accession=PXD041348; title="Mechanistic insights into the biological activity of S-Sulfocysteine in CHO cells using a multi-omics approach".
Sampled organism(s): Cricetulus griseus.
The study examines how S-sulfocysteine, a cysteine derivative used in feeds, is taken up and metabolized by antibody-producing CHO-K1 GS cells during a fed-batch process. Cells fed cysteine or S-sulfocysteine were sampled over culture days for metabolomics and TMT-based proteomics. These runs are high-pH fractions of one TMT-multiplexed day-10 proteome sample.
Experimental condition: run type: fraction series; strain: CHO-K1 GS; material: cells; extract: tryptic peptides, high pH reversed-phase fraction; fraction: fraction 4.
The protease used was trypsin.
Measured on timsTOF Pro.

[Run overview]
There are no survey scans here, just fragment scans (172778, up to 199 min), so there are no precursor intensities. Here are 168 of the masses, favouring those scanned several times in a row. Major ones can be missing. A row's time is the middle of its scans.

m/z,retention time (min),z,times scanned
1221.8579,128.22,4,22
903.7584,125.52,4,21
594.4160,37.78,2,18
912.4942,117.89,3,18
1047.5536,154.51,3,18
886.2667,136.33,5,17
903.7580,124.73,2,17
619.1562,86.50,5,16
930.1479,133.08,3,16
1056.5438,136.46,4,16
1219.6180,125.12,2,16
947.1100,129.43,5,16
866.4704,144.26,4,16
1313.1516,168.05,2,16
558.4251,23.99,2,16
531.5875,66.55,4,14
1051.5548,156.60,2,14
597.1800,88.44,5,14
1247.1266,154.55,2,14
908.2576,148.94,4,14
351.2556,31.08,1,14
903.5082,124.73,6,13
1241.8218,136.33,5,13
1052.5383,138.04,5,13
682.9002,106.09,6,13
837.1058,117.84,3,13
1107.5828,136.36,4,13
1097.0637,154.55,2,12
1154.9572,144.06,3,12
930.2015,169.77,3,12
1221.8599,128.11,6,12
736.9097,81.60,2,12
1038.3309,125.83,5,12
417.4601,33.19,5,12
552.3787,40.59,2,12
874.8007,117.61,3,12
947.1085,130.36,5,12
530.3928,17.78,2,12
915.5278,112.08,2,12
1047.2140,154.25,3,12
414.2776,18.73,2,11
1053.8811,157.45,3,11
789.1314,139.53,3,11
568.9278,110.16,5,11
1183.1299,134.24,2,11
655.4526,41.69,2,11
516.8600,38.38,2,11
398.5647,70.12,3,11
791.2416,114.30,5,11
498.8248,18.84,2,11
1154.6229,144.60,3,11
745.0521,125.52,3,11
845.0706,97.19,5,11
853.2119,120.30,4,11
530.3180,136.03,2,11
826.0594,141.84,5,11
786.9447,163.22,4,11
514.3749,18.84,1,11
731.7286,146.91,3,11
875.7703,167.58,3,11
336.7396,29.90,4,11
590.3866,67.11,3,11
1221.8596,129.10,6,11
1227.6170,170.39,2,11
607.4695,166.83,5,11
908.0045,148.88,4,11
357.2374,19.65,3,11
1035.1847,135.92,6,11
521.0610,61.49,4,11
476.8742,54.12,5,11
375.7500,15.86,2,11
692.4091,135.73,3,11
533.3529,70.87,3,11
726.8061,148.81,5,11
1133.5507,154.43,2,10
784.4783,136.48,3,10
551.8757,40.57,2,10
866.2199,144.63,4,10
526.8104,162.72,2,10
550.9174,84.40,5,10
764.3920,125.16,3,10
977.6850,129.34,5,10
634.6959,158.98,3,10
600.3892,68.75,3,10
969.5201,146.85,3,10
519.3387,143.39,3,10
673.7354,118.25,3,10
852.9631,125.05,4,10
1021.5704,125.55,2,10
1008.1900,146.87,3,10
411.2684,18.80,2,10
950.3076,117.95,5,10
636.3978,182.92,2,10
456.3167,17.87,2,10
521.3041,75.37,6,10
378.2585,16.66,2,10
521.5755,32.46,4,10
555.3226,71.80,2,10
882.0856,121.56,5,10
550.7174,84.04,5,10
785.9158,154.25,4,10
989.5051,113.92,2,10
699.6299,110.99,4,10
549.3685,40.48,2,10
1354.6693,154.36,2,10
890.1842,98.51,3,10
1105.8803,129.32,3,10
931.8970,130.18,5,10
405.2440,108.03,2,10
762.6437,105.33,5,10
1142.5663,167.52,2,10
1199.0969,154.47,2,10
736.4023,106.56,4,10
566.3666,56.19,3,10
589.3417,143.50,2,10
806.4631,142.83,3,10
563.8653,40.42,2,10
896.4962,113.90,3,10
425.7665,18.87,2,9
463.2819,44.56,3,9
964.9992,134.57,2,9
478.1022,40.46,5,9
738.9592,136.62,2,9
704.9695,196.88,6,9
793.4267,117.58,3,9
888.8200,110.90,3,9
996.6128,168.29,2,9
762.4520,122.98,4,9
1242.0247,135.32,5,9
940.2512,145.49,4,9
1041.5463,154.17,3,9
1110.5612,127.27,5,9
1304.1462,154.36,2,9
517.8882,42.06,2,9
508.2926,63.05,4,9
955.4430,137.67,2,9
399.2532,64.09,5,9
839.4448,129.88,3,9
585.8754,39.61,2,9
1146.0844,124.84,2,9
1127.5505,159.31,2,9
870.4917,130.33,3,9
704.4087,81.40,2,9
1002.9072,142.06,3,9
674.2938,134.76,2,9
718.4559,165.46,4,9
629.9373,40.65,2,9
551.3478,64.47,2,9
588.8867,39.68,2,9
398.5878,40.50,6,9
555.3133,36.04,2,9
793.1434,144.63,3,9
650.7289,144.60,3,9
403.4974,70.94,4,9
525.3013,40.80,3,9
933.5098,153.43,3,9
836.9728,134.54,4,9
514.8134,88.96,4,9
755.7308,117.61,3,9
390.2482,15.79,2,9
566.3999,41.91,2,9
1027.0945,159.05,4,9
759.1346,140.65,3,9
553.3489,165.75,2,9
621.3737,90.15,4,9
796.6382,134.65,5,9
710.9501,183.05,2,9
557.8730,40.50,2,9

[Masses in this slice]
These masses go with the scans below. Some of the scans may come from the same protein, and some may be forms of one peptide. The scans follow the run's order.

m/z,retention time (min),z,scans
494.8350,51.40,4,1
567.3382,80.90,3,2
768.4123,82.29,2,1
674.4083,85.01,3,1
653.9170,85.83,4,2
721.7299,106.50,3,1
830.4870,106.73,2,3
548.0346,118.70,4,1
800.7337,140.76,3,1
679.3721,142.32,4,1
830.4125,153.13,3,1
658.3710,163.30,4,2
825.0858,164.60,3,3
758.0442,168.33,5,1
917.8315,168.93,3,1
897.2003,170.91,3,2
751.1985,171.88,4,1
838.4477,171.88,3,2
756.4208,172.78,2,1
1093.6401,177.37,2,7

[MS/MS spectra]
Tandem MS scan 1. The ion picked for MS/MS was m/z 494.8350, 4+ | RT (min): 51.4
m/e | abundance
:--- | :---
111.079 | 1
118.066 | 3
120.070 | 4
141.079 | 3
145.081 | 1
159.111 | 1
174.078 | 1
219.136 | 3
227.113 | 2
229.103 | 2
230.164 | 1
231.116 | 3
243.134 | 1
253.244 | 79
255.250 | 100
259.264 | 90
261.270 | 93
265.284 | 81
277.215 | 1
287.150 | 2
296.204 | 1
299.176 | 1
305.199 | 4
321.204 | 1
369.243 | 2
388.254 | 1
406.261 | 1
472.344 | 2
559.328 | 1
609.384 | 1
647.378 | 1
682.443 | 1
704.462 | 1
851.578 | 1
Peak identities: -
Assignment: none found

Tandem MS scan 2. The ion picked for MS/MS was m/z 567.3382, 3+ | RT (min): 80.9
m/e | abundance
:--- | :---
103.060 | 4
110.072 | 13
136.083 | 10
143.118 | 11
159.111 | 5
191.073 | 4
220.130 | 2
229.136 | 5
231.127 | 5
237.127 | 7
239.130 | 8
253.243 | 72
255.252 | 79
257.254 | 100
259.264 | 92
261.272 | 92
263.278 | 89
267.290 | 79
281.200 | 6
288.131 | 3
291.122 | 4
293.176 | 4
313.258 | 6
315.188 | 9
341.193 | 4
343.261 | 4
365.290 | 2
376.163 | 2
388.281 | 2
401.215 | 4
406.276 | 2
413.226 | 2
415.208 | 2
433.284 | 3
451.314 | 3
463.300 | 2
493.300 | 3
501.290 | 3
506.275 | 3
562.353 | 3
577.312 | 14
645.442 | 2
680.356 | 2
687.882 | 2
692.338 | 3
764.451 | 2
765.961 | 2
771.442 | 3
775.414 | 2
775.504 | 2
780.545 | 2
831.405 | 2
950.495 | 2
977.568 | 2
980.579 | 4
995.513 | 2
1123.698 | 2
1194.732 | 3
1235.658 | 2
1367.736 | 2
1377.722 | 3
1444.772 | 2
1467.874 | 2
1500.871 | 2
Peak identities:
376.163  y3-17
506.275  y4
562.353  b5^2
577.312  y5
692.338  y6
1123.698  b5
1194.732  b6
Assignment: (tmtpro)-K(tmtpro)AVTDAIMSR
P(correct): 50%
From: E3 ubiquitin-protein ligase synoviolin (I79_023844, G3IJ14), if the peptide is right

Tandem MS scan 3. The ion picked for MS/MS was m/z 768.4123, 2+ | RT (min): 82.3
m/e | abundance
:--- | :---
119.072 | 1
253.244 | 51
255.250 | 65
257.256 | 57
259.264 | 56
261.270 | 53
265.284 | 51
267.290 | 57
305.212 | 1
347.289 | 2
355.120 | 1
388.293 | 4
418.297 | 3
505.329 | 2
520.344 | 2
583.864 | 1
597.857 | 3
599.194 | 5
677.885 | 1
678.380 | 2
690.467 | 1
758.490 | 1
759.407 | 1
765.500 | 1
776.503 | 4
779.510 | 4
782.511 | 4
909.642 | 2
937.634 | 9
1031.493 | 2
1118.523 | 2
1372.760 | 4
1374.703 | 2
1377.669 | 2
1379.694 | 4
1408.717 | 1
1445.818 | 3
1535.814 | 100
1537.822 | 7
Peak identities:
305.212  whole tag
418.297  b1
505.329  b2
597.857  b5^2
599.194  y4
759.407  prec-18^2
909.642  a3
937.634  b3
1031.493  y5
1118.523  y6
1535.814  prec
Assignment: (tmtpro)-LSK(tmtpro)PC(cam)C(cam)Y
P(correct): 80%
From: Microtubule-associated protein 1B isoform X2 (Map1b, A0A9J7GQS9), if the peptide is right

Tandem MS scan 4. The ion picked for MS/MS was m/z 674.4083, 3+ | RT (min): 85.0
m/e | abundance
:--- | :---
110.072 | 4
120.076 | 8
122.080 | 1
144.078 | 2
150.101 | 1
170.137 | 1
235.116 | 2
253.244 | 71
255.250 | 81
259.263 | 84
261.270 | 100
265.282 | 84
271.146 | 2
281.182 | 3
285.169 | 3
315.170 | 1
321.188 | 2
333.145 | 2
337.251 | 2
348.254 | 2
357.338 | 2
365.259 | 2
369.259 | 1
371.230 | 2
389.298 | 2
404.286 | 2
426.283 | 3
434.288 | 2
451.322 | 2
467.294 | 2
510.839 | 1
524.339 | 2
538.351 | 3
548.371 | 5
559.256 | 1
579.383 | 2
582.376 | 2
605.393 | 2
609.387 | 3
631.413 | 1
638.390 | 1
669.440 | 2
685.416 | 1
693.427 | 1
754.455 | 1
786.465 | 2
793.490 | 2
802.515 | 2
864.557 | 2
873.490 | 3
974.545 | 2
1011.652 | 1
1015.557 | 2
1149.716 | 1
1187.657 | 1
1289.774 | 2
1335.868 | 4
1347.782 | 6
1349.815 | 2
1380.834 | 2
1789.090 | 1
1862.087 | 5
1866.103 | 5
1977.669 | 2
Peak identities:
369.259  b1^2
426.283  b2^2
434.288  y1-17
451.322  y1
524.339  b4^2
538.351  y2
609.387  b6-18^2
685.416  y3
786.465  y4
873.490  y5
974.545  y6
Assignment: (tmtpro)-K(tmtpro)NPVTSTFSK(tmtpro)
P(correct): 90%
From: 5'-AMP-activated protein kinase catalytic subunit alpha-1 (Prkaa1, A0A8C2LE67)

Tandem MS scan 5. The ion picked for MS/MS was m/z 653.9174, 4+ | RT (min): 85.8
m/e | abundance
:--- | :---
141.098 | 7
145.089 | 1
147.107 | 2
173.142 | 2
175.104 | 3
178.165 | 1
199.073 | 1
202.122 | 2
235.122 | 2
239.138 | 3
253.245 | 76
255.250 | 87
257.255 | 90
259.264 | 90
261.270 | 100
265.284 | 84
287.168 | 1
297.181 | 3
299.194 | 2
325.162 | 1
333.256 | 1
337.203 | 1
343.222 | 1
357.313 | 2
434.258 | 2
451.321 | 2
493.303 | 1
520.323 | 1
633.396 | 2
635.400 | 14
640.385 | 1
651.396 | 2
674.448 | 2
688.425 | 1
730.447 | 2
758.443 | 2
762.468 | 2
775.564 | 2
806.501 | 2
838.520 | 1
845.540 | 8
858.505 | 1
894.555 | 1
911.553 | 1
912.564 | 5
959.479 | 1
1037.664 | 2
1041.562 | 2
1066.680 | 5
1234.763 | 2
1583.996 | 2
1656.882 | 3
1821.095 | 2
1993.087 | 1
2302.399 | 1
Peak identities:
434.258  b1
451.321  y1
635.400  y3
845.540  y5
1066.680  b4
1234.763  b6
Assignment: (tmtpro)-ESLK(tmtpro)PATK(tmtpro)PLPSK(tmtpro)
P(correct): 90%
From: Microtubule-associated protein 1B isoform X2 (Map1b, A0A9J7GQS9)

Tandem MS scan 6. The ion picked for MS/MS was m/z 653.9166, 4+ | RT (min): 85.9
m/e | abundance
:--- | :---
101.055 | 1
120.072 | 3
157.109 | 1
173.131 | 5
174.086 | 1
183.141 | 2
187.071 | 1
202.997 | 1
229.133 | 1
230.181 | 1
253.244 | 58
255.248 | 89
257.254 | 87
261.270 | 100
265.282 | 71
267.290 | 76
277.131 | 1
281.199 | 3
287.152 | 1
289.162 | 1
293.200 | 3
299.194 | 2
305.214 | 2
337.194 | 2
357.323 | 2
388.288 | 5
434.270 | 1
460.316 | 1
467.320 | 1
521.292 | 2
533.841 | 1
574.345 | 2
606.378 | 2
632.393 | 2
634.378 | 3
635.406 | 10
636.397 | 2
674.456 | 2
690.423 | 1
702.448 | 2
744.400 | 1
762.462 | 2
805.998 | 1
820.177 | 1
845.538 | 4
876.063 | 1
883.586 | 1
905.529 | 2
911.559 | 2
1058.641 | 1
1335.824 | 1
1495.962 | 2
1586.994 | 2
Peak identities:
305.214  whole tag
521.292  b2
533.841  b4^2
606.378  a3
634.378  b3
635.406  y3
845.538  y5
876.063  b8-17^2
1335.824  b7
Assignment: (tmtpro)-ESLK(tmtpro)PATK(tmtpro)PLPSK(tmtpro)
P(correct): 90%
From: Microtubule-associated protein 1B isoform X2 (Map1b, A0A9J7GQS9)

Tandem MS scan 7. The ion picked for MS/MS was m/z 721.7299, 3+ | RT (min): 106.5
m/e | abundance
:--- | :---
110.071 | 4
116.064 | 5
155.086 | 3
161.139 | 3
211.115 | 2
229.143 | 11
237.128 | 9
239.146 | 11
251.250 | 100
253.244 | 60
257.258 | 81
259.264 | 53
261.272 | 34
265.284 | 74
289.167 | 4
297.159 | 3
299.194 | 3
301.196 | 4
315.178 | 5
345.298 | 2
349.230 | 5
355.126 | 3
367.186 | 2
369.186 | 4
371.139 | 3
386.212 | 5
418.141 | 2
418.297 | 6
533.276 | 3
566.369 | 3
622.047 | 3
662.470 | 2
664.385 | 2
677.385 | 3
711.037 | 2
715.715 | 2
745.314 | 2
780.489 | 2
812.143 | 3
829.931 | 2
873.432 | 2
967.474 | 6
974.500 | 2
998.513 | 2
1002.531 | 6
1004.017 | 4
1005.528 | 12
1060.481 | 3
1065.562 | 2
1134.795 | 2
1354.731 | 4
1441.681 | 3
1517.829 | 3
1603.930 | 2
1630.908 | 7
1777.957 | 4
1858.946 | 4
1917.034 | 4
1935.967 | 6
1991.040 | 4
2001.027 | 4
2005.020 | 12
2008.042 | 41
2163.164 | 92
Peak identities:
289.167  y3
315.178  y6-17^2
369.186  y4-17
386.212  y4
418.297  b1
533.276  y5
715.715  prec-18^3
829.931  y11^2
873.432  y12^2
1354.731  b6
1517.829  b7
1630.908  b8
1777.957  b9
2163.164  prec
Assignment: (tmtpro)-LSK(tmtpro)PC(cam)C(cam)YIFPGGR
P(correct): 90%
From: Microtubule-associated protein 1B isoform X2 (Map1b, A0A9J7GQS9)

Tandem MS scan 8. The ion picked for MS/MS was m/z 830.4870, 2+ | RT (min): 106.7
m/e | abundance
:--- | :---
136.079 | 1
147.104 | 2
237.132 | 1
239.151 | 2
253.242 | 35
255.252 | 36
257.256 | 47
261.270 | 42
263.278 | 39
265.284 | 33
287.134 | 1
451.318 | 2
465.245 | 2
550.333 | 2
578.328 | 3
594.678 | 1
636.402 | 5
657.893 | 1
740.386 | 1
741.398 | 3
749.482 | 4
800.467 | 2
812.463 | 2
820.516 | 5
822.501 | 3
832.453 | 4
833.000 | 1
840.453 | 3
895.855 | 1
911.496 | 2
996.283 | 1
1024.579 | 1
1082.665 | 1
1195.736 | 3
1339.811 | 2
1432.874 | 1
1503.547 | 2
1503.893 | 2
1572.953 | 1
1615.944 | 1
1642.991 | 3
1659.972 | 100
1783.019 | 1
Peak identities:
451.318  y1
465.245  b1
550.333  a2
578.328  b2
636.402  y3
741.398  b3
749.482  y4
812.463  a4
820.516  y5
840.453  b4
911.496  b5
1024.579  b6
1082.665  y7
1195.736  y8
1659.972  prec
Assignment: (tmtpro)-C(cam)IYVAIGQK(tmtpro)
P(correct): 90%
From: ATP synthase subunit alpha (Atp5f1a, A0A061ICE4)

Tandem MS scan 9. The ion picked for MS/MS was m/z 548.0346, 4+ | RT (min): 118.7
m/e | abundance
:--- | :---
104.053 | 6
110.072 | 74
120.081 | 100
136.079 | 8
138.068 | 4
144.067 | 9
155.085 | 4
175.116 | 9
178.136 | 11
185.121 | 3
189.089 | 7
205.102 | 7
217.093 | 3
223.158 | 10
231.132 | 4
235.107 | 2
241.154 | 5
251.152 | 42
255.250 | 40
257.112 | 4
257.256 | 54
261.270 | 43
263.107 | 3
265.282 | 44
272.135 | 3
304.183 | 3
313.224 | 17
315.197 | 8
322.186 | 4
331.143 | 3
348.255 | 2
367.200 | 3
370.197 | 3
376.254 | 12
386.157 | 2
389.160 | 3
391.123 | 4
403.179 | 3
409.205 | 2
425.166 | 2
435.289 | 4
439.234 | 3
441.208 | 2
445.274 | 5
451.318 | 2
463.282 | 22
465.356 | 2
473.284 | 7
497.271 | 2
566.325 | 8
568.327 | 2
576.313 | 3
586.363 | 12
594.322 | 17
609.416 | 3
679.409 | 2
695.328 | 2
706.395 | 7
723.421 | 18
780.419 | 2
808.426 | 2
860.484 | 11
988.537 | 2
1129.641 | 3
Peak identities:
104.053  imm M
110.072  imm H
120.081  imm F
175.116  y1
272.135  y2-17
322.186  internal HLA
348.255  a1
376.254  b1
403.179  internal QHH
435.289  a2
445.274  b2-18
463.282  b2
473.284  y4
566.325  a3
576.313  b3-18
586.363  y5
594.322  b3
706.395  y6-17
723.421  y6
860.484  y7
988.537  y8
Assignment: (tmtpro)-ASMLFDTMQHHLALNR
P(correct): 99%
From: Microtubule-associated protein 1B isoform X2 (Map1b, A0A9J7GQS9)

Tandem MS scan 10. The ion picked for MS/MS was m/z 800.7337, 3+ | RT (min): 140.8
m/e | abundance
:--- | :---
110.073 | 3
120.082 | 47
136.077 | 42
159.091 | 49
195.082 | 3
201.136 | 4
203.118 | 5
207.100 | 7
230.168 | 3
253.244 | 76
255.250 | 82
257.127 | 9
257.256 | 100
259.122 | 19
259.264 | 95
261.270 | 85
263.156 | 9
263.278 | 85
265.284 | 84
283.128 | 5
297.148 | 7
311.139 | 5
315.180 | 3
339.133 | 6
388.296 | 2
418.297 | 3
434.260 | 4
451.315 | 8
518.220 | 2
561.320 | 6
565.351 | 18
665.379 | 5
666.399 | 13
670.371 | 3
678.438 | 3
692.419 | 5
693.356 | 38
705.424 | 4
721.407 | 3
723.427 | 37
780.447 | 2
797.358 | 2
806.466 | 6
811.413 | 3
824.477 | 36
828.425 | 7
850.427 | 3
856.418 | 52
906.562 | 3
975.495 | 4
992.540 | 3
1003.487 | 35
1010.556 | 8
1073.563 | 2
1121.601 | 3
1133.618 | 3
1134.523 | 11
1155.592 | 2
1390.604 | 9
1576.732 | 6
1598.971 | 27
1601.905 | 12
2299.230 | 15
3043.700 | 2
Peak identities:
120.082  imm F
136.077  imm Y
159.091  imm W
434.260  b1
451.315  y1
666.399  y3
693.356  b3
705.424  y4-18
723.427  y4
806.466  y5-18
824.477  y5
828.425  a4
856.418  b4
975.495  a5
992.540  y6-18
1003.487  b5
1010.556  y6
1121.601  y7-17
1134.523  b6
1576.732  b9
Assignment: (tmtpro)-EMQYFMQQWTGTNK(tmtpro)
P(correct): 99%
From: Microtubule-associated protein 1B isoform X2 (Map1b, A0A9J7GQS9)

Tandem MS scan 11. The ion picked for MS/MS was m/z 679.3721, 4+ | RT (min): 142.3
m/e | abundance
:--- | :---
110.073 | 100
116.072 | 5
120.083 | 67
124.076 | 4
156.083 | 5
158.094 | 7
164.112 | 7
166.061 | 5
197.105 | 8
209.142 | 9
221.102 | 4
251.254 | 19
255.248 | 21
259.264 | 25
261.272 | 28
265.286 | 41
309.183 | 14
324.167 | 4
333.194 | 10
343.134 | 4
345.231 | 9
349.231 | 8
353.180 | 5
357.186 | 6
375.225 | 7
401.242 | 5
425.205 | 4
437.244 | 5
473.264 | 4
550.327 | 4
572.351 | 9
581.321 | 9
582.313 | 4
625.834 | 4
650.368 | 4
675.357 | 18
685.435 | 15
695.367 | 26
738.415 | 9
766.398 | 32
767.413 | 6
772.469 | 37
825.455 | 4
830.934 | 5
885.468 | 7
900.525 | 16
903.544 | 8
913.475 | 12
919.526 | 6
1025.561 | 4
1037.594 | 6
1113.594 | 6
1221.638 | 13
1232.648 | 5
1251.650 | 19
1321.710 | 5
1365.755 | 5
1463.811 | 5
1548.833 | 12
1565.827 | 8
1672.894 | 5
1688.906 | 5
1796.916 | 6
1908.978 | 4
Peak identities:
110.073  imm H
120.083  imm F
158.094  y1-17
324.167  internal SHV
572.351  y5
581.321  b2
625.834  b8^2
650.368  y17^3
675.357  b9^2
685.435  y6
695.367  b3
738.415  a4
766.398  b4
772.469  y7
830.934  b12-17^2
900.525  y8
913.475  b5
1037.594  y9
1113.594  b7
1232.648  b8-18
1365.755  y12
1688.906  y15
1796.916  b13-18
Assignment: (tmtpro)-FENAFLSHVISQHQSLLGNIR
P(correct): 99%
From: ATP synthase subunit alpha (Atp5f1a, A0A061ICE4)

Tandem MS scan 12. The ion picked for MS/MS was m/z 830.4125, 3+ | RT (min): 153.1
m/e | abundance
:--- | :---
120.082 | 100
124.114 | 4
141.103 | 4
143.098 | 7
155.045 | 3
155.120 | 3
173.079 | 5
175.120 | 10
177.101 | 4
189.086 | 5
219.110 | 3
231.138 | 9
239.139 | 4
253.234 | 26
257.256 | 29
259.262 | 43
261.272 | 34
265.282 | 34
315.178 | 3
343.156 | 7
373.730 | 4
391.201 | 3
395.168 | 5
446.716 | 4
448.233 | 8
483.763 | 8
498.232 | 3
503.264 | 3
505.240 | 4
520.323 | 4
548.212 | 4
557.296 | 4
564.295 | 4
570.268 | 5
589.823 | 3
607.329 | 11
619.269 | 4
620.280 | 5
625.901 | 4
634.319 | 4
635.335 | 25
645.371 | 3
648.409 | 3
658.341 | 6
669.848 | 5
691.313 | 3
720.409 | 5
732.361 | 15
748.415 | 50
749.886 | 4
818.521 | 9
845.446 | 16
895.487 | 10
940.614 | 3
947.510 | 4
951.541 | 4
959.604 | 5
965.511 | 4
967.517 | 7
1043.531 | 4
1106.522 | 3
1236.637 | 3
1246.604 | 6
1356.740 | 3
Peak identities:
120.082  imm F
175.120  y1
391.201  y3
505.240  y5
564.295  b3
619.269  y6
635.335  b4
732.361  y7
748.415  b5
845.446  y8
895.487  b6
1106.522  y10
1236.637  b10
Assignment: (tmtpro)-GDSALFAVNGFNM(ox)LINGGSER
P(correct): 99%
From: Microtubule-associated protein 1B isoform X2 (Map1b, A0A9J7GQS9)

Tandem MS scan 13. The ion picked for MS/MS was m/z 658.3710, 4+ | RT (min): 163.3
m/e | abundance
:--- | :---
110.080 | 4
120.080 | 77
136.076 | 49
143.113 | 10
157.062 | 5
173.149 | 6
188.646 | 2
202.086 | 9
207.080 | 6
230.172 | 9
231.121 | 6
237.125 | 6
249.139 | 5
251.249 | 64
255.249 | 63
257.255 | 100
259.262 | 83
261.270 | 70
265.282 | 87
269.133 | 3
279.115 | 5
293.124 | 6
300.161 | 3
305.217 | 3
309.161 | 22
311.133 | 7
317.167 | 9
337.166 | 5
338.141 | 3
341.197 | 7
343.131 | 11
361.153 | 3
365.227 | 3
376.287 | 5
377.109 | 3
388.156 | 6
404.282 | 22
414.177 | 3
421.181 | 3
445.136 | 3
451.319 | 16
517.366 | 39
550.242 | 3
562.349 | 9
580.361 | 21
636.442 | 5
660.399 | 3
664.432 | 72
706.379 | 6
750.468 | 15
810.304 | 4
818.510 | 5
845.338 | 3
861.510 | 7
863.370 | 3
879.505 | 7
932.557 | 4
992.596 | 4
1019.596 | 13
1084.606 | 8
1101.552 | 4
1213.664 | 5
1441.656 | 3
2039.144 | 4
Peak identities:
120.080  imm F
136.076  imm Y
376.287  a1
404.282  b1
451.319  y1
517.366  b2
562.349  y2-18
580.361  y2
636.442  a3
664.432  b3
750.468  y4
818.510  b5
861.510  y5-18
879.505  y5
932.557  b6
992.596  y6
1019.596  b7
Assignment: (tmtpro)-VLFPGNSTQYNILEGLEK(tmtpro)
P(correct): 99%
From: Microtubule-associated protein 1B isoform X2 (Map1b, A0A9J7GQS9)

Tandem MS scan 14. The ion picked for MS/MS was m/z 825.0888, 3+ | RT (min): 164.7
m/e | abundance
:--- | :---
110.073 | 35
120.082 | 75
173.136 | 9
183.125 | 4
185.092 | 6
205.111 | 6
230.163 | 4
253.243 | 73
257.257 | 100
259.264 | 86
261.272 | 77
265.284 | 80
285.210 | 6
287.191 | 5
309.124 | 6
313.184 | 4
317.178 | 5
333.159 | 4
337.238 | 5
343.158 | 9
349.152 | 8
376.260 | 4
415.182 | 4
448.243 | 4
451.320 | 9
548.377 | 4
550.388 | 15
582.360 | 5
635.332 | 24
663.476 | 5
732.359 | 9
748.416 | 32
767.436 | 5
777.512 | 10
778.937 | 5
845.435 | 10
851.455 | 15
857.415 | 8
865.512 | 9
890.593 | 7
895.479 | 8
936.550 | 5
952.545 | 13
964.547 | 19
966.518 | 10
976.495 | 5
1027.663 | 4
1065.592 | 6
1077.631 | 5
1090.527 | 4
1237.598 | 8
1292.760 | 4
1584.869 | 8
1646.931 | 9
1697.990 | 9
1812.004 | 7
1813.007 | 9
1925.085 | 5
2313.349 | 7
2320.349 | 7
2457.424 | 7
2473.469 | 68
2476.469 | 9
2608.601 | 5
Compared with scan 12, this peptide measures about 15.97 Da lighter. Recurring here: that scan's b4, b5, b6, y7 and y8. Moved by the same mass: that scan's y10 to 1090.527.
Peak identities:
120.082  imm F
635.332  b4
732.359  y7
748.416  b5
845.435  y8
895.479  b6
966.518  b7
976.495  y9
1065.592  b8
1090.527  y10
1237.598  y11
Assignment: (tmtpro)-GDSALFAVNGFNMLINGGSER
P(correct): 99%
From: Microtubule-associated protein 1B isoform X2 (Map1b, A0A9J7GQS9)

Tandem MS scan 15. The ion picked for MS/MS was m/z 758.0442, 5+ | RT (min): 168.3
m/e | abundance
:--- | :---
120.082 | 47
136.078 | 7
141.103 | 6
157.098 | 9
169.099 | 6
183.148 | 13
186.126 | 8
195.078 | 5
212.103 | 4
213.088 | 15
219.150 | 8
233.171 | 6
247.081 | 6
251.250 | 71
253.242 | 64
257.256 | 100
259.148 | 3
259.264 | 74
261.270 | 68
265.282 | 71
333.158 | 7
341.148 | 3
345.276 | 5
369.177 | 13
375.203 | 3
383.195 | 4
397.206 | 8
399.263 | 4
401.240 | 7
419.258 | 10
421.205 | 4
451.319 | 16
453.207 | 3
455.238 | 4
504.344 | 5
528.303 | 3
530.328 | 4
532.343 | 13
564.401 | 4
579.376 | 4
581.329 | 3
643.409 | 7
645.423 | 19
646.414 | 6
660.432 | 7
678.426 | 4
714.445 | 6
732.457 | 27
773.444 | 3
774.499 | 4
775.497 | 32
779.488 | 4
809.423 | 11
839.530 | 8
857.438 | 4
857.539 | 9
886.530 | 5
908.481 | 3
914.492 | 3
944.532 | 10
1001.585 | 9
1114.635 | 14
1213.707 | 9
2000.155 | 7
Peak identities:
120.082  imm F
375.203  internal FLN
419.258  b1
451.319  y1
504.344  a2
532.343  b2
564.401  y2
581.329  internal PDLGVV
645.423  b3
660.432  y3-18
714.445  b4-18
732.457  b4
773.444  internal K(tmtpro)NPE
775.497  y4
886.530  y5-18
944.532  b6
1001.585  y6
1114.635  b8
1213.707  b9
Assignment: (tmtpro)-NLISPDLGVVFLNVPENLK(tmtpro)NPEPNIK(tmtpro)
P(correct): 90%
From: Microtubule-associated protein 1B isoform X2 (Map1b, A0A9J7GQS9)

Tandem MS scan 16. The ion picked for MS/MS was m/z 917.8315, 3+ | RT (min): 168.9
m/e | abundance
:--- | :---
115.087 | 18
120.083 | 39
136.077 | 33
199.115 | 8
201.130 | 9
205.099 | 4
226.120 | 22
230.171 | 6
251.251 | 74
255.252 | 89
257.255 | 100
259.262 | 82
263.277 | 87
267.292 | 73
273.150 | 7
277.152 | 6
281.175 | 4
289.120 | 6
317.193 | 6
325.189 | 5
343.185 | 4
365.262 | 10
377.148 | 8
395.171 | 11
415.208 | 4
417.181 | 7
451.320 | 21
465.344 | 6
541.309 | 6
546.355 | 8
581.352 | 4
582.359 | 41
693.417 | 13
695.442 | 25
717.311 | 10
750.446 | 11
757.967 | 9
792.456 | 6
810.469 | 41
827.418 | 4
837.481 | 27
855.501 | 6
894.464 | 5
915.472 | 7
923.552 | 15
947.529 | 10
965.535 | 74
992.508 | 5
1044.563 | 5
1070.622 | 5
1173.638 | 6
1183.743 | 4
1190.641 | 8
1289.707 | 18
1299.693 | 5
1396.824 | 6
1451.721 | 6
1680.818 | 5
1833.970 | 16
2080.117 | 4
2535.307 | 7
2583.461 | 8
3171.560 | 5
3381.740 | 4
Peak identities:
136.077  imm Y
325.189  internal PQV
451.320  y1
546.355  b2
582.359  y2
693.417  b3
695.442  y3
750.446  b4
792.456  y4-18
810.469  y4
837.481  b5
923.552  y5
947.529  b6-18
965.535  b6
992.508  y14-18^2
1070.622  y6
1190.641  b8
1289.707  b9
1299.693  y8
Assignment: (tmtpro)-LQFGSQPQVYNDFLDIMK(tmtpro)
P(correct): 99%
From: Paired amphipathic helix protein Sin3a (Sin3a, G3H0F0)

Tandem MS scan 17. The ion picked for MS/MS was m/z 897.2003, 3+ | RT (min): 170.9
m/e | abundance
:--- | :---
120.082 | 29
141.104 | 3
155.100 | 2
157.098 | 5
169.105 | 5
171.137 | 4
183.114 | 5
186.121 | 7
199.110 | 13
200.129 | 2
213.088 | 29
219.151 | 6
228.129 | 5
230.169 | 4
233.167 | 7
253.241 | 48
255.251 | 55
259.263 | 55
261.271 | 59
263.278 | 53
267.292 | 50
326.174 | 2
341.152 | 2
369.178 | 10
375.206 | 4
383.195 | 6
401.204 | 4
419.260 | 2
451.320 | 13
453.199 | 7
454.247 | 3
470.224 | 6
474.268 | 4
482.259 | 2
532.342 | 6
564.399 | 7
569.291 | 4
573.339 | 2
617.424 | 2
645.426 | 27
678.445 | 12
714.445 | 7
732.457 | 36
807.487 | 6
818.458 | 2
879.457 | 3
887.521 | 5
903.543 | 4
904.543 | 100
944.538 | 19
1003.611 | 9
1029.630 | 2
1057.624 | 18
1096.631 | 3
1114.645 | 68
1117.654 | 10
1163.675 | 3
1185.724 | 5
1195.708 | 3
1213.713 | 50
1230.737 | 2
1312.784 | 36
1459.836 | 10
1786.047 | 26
Relative to scan 15, the neutral mass is about 1096.61 Da lighter. Recurring here: scan 15's b2, b3, b4, b6, b8, b9, y1 and y2.
Peak identities:
120.082  imm F
157.098  internal GV
213.088  internal PD
326.174  internal PDL
375.206  internal FLN
383.195  internal PDLG
419.260  b1
451.320  y1
474.268  internal VFLN
482.259  internal PDLGV
532.342  b2
564.399  y2
645.426  b3
678.445  y3
714.445  b4-18
732.457  b4
807.487  y4
887.521  y5-17
904.543  y5
944.538  b6
1003.611  y6
1029.630  a7
1057.624  b7
1096.631  b8-18
1114.645  b8
1117.654  y7
1185.724  a9
1195.708  b9-18
1213.713  b9
1230.737  y8
1312.784  b10
1459.836  b11
1786.047  b14
Assignment: (tmtpro)-NLISPDLGVVFLNVPENLK(tmtpro)
P(correct): 99%
From: Microtubule-associated protein 1B isoform X2 (Map1b, A0A9J7GQS9)

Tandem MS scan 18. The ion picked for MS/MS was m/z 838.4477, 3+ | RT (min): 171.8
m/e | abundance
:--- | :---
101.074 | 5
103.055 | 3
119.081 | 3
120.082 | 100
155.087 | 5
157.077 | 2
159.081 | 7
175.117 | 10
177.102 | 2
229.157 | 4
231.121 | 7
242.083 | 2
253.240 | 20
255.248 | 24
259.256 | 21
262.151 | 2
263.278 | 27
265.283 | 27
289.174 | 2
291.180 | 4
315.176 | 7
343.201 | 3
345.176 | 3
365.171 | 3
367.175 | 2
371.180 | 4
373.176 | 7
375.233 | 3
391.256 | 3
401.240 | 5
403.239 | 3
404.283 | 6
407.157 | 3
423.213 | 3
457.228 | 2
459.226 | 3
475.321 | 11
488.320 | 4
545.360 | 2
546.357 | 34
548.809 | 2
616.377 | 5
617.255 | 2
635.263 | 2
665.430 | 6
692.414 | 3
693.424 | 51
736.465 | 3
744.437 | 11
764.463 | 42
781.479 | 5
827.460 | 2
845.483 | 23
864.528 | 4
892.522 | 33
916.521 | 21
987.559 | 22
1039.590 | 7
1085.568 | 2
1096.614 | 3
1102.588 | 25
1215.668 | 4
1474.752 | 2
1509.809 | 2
Peak identities:
120.082  imm F
175.117  y1
262.151  y2
375.233  y3
404.283  b1
407.157  internal FGSD
475.321  b2
488.320  y4
546.357  b3
616.377  y5
665.430  a4
693.424  b4
736.465  a5
744.437  y6
764.463  b5
845.483  y7
864.528  a6
892.522  b6
916.521  y8
987.559  y9
1039.590  b7
1085.568  y10-17
1096.614  b8
1102.588  y10
1215.668  y11
1474.752  y14
Assignment: (tmtpro)-VAAFAQFGSDLDAATQQLLSR
P(correct): 99%
From: ATP synthase subunit alpha (Atp5f1a, A0A061ICE4)

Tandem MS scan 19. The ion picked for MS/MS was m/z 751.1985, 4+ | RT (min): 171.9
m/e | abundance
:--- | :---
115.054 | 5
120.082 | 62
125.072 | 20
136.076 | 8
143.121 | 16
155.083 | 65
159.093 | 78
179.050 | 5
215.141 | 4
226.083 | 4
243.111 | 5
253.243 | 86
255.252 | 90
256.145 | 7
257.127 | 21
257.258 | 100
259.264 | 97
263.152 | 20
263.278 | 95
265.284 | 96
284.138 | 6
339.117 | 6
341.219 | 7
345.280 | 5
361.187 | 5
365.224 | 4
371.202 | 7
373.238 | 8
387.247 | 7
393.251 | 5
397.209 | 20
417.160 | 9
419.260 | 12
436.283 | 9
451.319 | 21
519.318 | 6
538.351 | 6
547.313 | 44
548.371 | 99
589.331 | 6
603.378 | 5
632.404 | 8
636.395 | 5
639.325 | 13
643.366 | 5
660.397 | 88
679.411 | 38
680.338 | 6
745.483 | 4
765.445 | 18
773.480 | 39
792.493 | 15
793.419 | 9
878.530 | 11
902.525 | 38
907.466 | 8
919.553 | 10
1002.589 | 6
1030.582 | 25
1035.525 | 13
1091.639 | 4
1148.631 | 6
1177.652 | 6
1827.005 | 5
Peak identities:
120.082  imm F
136.076  imm Y
451.319  y1
765.445  b4
792.493  y4
878.530  b5
Assignment: (tmtpro)-AFLEILHTYQK(tmtpro)EQRNAK(tmtpro)
P(correct): 60%
From: Paired amphipathic helix protein Sin3a (Sin3a, G3H0F0), if the peptide is right

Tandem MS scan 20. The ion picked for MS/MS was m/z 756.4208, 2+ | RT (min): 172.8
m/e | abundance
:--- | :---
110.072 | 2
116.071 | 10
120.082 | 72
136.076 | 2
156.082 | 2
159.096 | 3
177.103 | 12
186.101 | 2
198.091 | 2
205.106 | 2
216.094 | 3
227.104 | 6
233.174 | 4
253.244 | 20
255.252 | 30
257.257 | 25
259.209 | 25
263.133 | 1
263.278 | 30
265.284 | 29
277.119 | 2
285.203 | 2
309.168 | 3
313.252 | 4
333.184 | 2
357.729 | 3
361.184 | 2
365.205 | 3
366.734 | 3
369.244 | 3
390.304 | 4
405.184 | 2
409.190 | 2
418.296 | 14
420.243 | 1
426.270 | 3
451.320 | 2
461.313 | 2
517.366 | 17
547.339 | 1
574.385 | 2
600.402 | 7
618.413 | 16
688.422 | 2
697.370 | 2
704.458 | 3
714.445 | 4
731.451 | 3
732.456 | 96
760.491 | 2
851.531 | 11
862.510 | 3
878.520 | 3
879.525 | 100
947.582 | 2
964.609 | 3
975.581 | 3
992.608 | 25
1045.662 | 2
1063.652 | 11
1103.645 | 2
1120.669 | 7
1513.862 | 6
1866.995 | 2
Peak identities:
116.071  y1
120.082  imm F
227.104  y2-18
277.119  internal FE
390.304  a1
418.296  b1
517.366  b2
600.402  b3-18
618.413  b3
704.458  a4
714.445  b4-18
732.456  b4
851.531  a5
879.525  b5
964.609  a6
975.581  b6-17
992.608  b6
1063.652  b7
1103.645  b8-17
1120.669  b8
Assignment: (tmtpro)-IVTNFLAGFEP
P(correct): 99%
From: ATP synthase subunit alpha (Atp5f1a, A0A061ICE4)

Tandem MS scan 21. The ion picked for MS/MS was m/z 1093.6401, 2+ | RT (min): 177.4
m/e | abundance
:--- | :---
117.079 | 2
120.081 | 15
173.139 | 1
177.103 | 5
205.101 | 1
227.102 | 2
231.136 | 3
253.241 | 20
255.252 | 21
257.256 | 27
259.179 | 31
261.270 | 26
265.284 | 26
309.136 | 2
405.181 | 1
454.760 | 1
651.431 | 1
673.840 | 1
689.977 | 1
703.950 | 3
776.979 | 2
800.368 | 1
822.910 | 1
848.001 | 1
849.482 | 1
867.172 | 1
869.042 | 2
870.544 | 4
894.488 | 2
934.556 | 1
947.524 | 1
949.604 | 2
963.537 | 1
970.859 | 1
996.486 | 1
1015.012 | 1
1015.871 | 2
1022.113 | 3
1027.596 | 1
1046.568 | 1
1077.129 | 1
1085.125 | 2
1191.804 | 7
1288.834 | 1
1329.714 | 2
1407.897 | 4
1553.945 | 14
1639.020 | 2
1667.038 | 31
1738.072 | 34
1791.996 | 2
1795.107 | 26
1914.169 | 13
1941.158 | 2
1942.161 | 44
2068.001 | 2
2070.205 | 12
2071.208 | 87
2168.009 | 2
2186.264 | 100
Relative to scan 20, this peptide measures about 674.44 Da heavier. Moved by the same mass: that scan's b2 to 1191.804 (b5 here), b5 to 1553.945 (b8 here), b6 to 1667.038 (b9 here), b7 to 1738.072 (b10 here), b8 to 1795.107 (b11 here).
Peak identities:
120.081  imm F
227.102  y2-18
703.950  b7^2
1027.596  b13-17^2
1085.125  prec-17^2
1191.804  b5
1553.945  b8
1667.038  b9
1738.072  b10
1795.107  b11
1914.169  a12
1942.161  b12
2071.208  b13
2186.264  prec
Assignment: (tmtpro)-LK(tmtpro)EIVTNFLAGFEP
P(correct): 99%
From: ATP synthase subunit alpha (Atp5f1a, A0A061ICE4)

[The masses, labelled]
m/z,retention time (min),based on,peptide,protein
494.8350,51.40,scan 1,unknown,-
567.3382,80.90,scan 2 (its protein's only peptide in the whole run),(tmtpro)-K(tmtpro)AVTDAIMSR (uncertain),"E3 ubiquitin-protein ligase synoviolin (G3IJ14), if the peptide is right (rests on one peptide)"
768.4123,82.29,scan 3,(tmtpro)-LSK(tmtpro)PC(cam)C(cam)Y (uncertain),"Map1b, if the peptide is right"
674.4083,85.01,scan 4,(tmtpro)-K(tmtpro)NPVTSTFSK(tmtpro),Prkaa1
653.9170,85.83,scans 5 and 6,(tmtpro)-ESLK(tmtpro)PATK(tmtpro)PLPSK(tmtpro),Map1b
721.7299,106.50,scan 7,(tmtpro)-LSK(tmtpro)PC(cam)C(cam)YIFPGGR,Map1b
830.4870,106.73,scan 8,(tmtpro)-C(cam)IYVAIGQK(tmtpro),Atp5f1a
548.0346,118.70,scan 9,(tmtpro)-ASMLFDTMQHHLALNR,Map1b
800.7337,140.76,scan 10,(tmtpro)-EMQYFMQQWTGTNK(tmtpro),Map1b
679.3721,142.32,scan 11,(tmtpro)-FENAFLSHVISQHQSLLGNIR,Atp5f1a
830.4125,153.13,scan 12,(tmtpro)-GDSALFAVNGFNM(ox)LINGGSER,Map1b
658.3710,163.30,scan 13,(tmtpro)-VLFPGNSTQYNILEGLEK(tmtpro),Map1b
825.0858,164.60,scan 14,(tmtpro)-GDSALFAVNGFNMLINGGSER,Map1b
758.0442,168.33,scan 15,(tmtpro)-NLISPDLGVVFLNVPENLK(tmtpro)NPEPNIK(tmtpro),Map1b
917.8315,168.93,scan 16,(tmtpro)-LQFGSQPQVYNDFLDIMK(tmtpro),Sin3a
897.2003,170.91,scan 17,(tmtpro)-NLISPDLGVVFLNVPENLK(tmtpro),Map1b
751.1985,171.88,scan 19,(tmtpro)-AFLEILHTYQK(tmtpro)EQRNAK(tmtpro) (uncertain),"Sin3a, if the peptide is right"
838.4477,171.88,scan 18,(tmtpro)-VAAFAQFGSDLDAATQQLLSR,Atp5f1a
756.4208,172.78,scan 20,(tmtpro)-IVTNFLAGFEP,Atp5f1a
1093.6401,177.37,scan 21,(tmtpro)-LK(tmtpro)EIVTNFLAGFEP,Atp5f1a

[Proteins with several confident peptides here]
- Scans 5, 6, 7, 9, 10, 12, 13, 14, 15 and 17: 8 peptides of Microtubule-associated protein 1B isoform X2 (Map1b, A0A9J7GQS9). These scans cover residues 294-327, 385-410, 470-483, 524-541, 580-592 and 1865-1880 of its 2499 residues. Scan 3 may belong here too.
- Scans 8, 11, 18, 20 and 21: 5 peptides of ATP synthase subunit alpha (Atp5f1a, A0A061ICE4). These scans cover residues 244-252, 443-463, 507-527 and 540-553 of its 553 residues.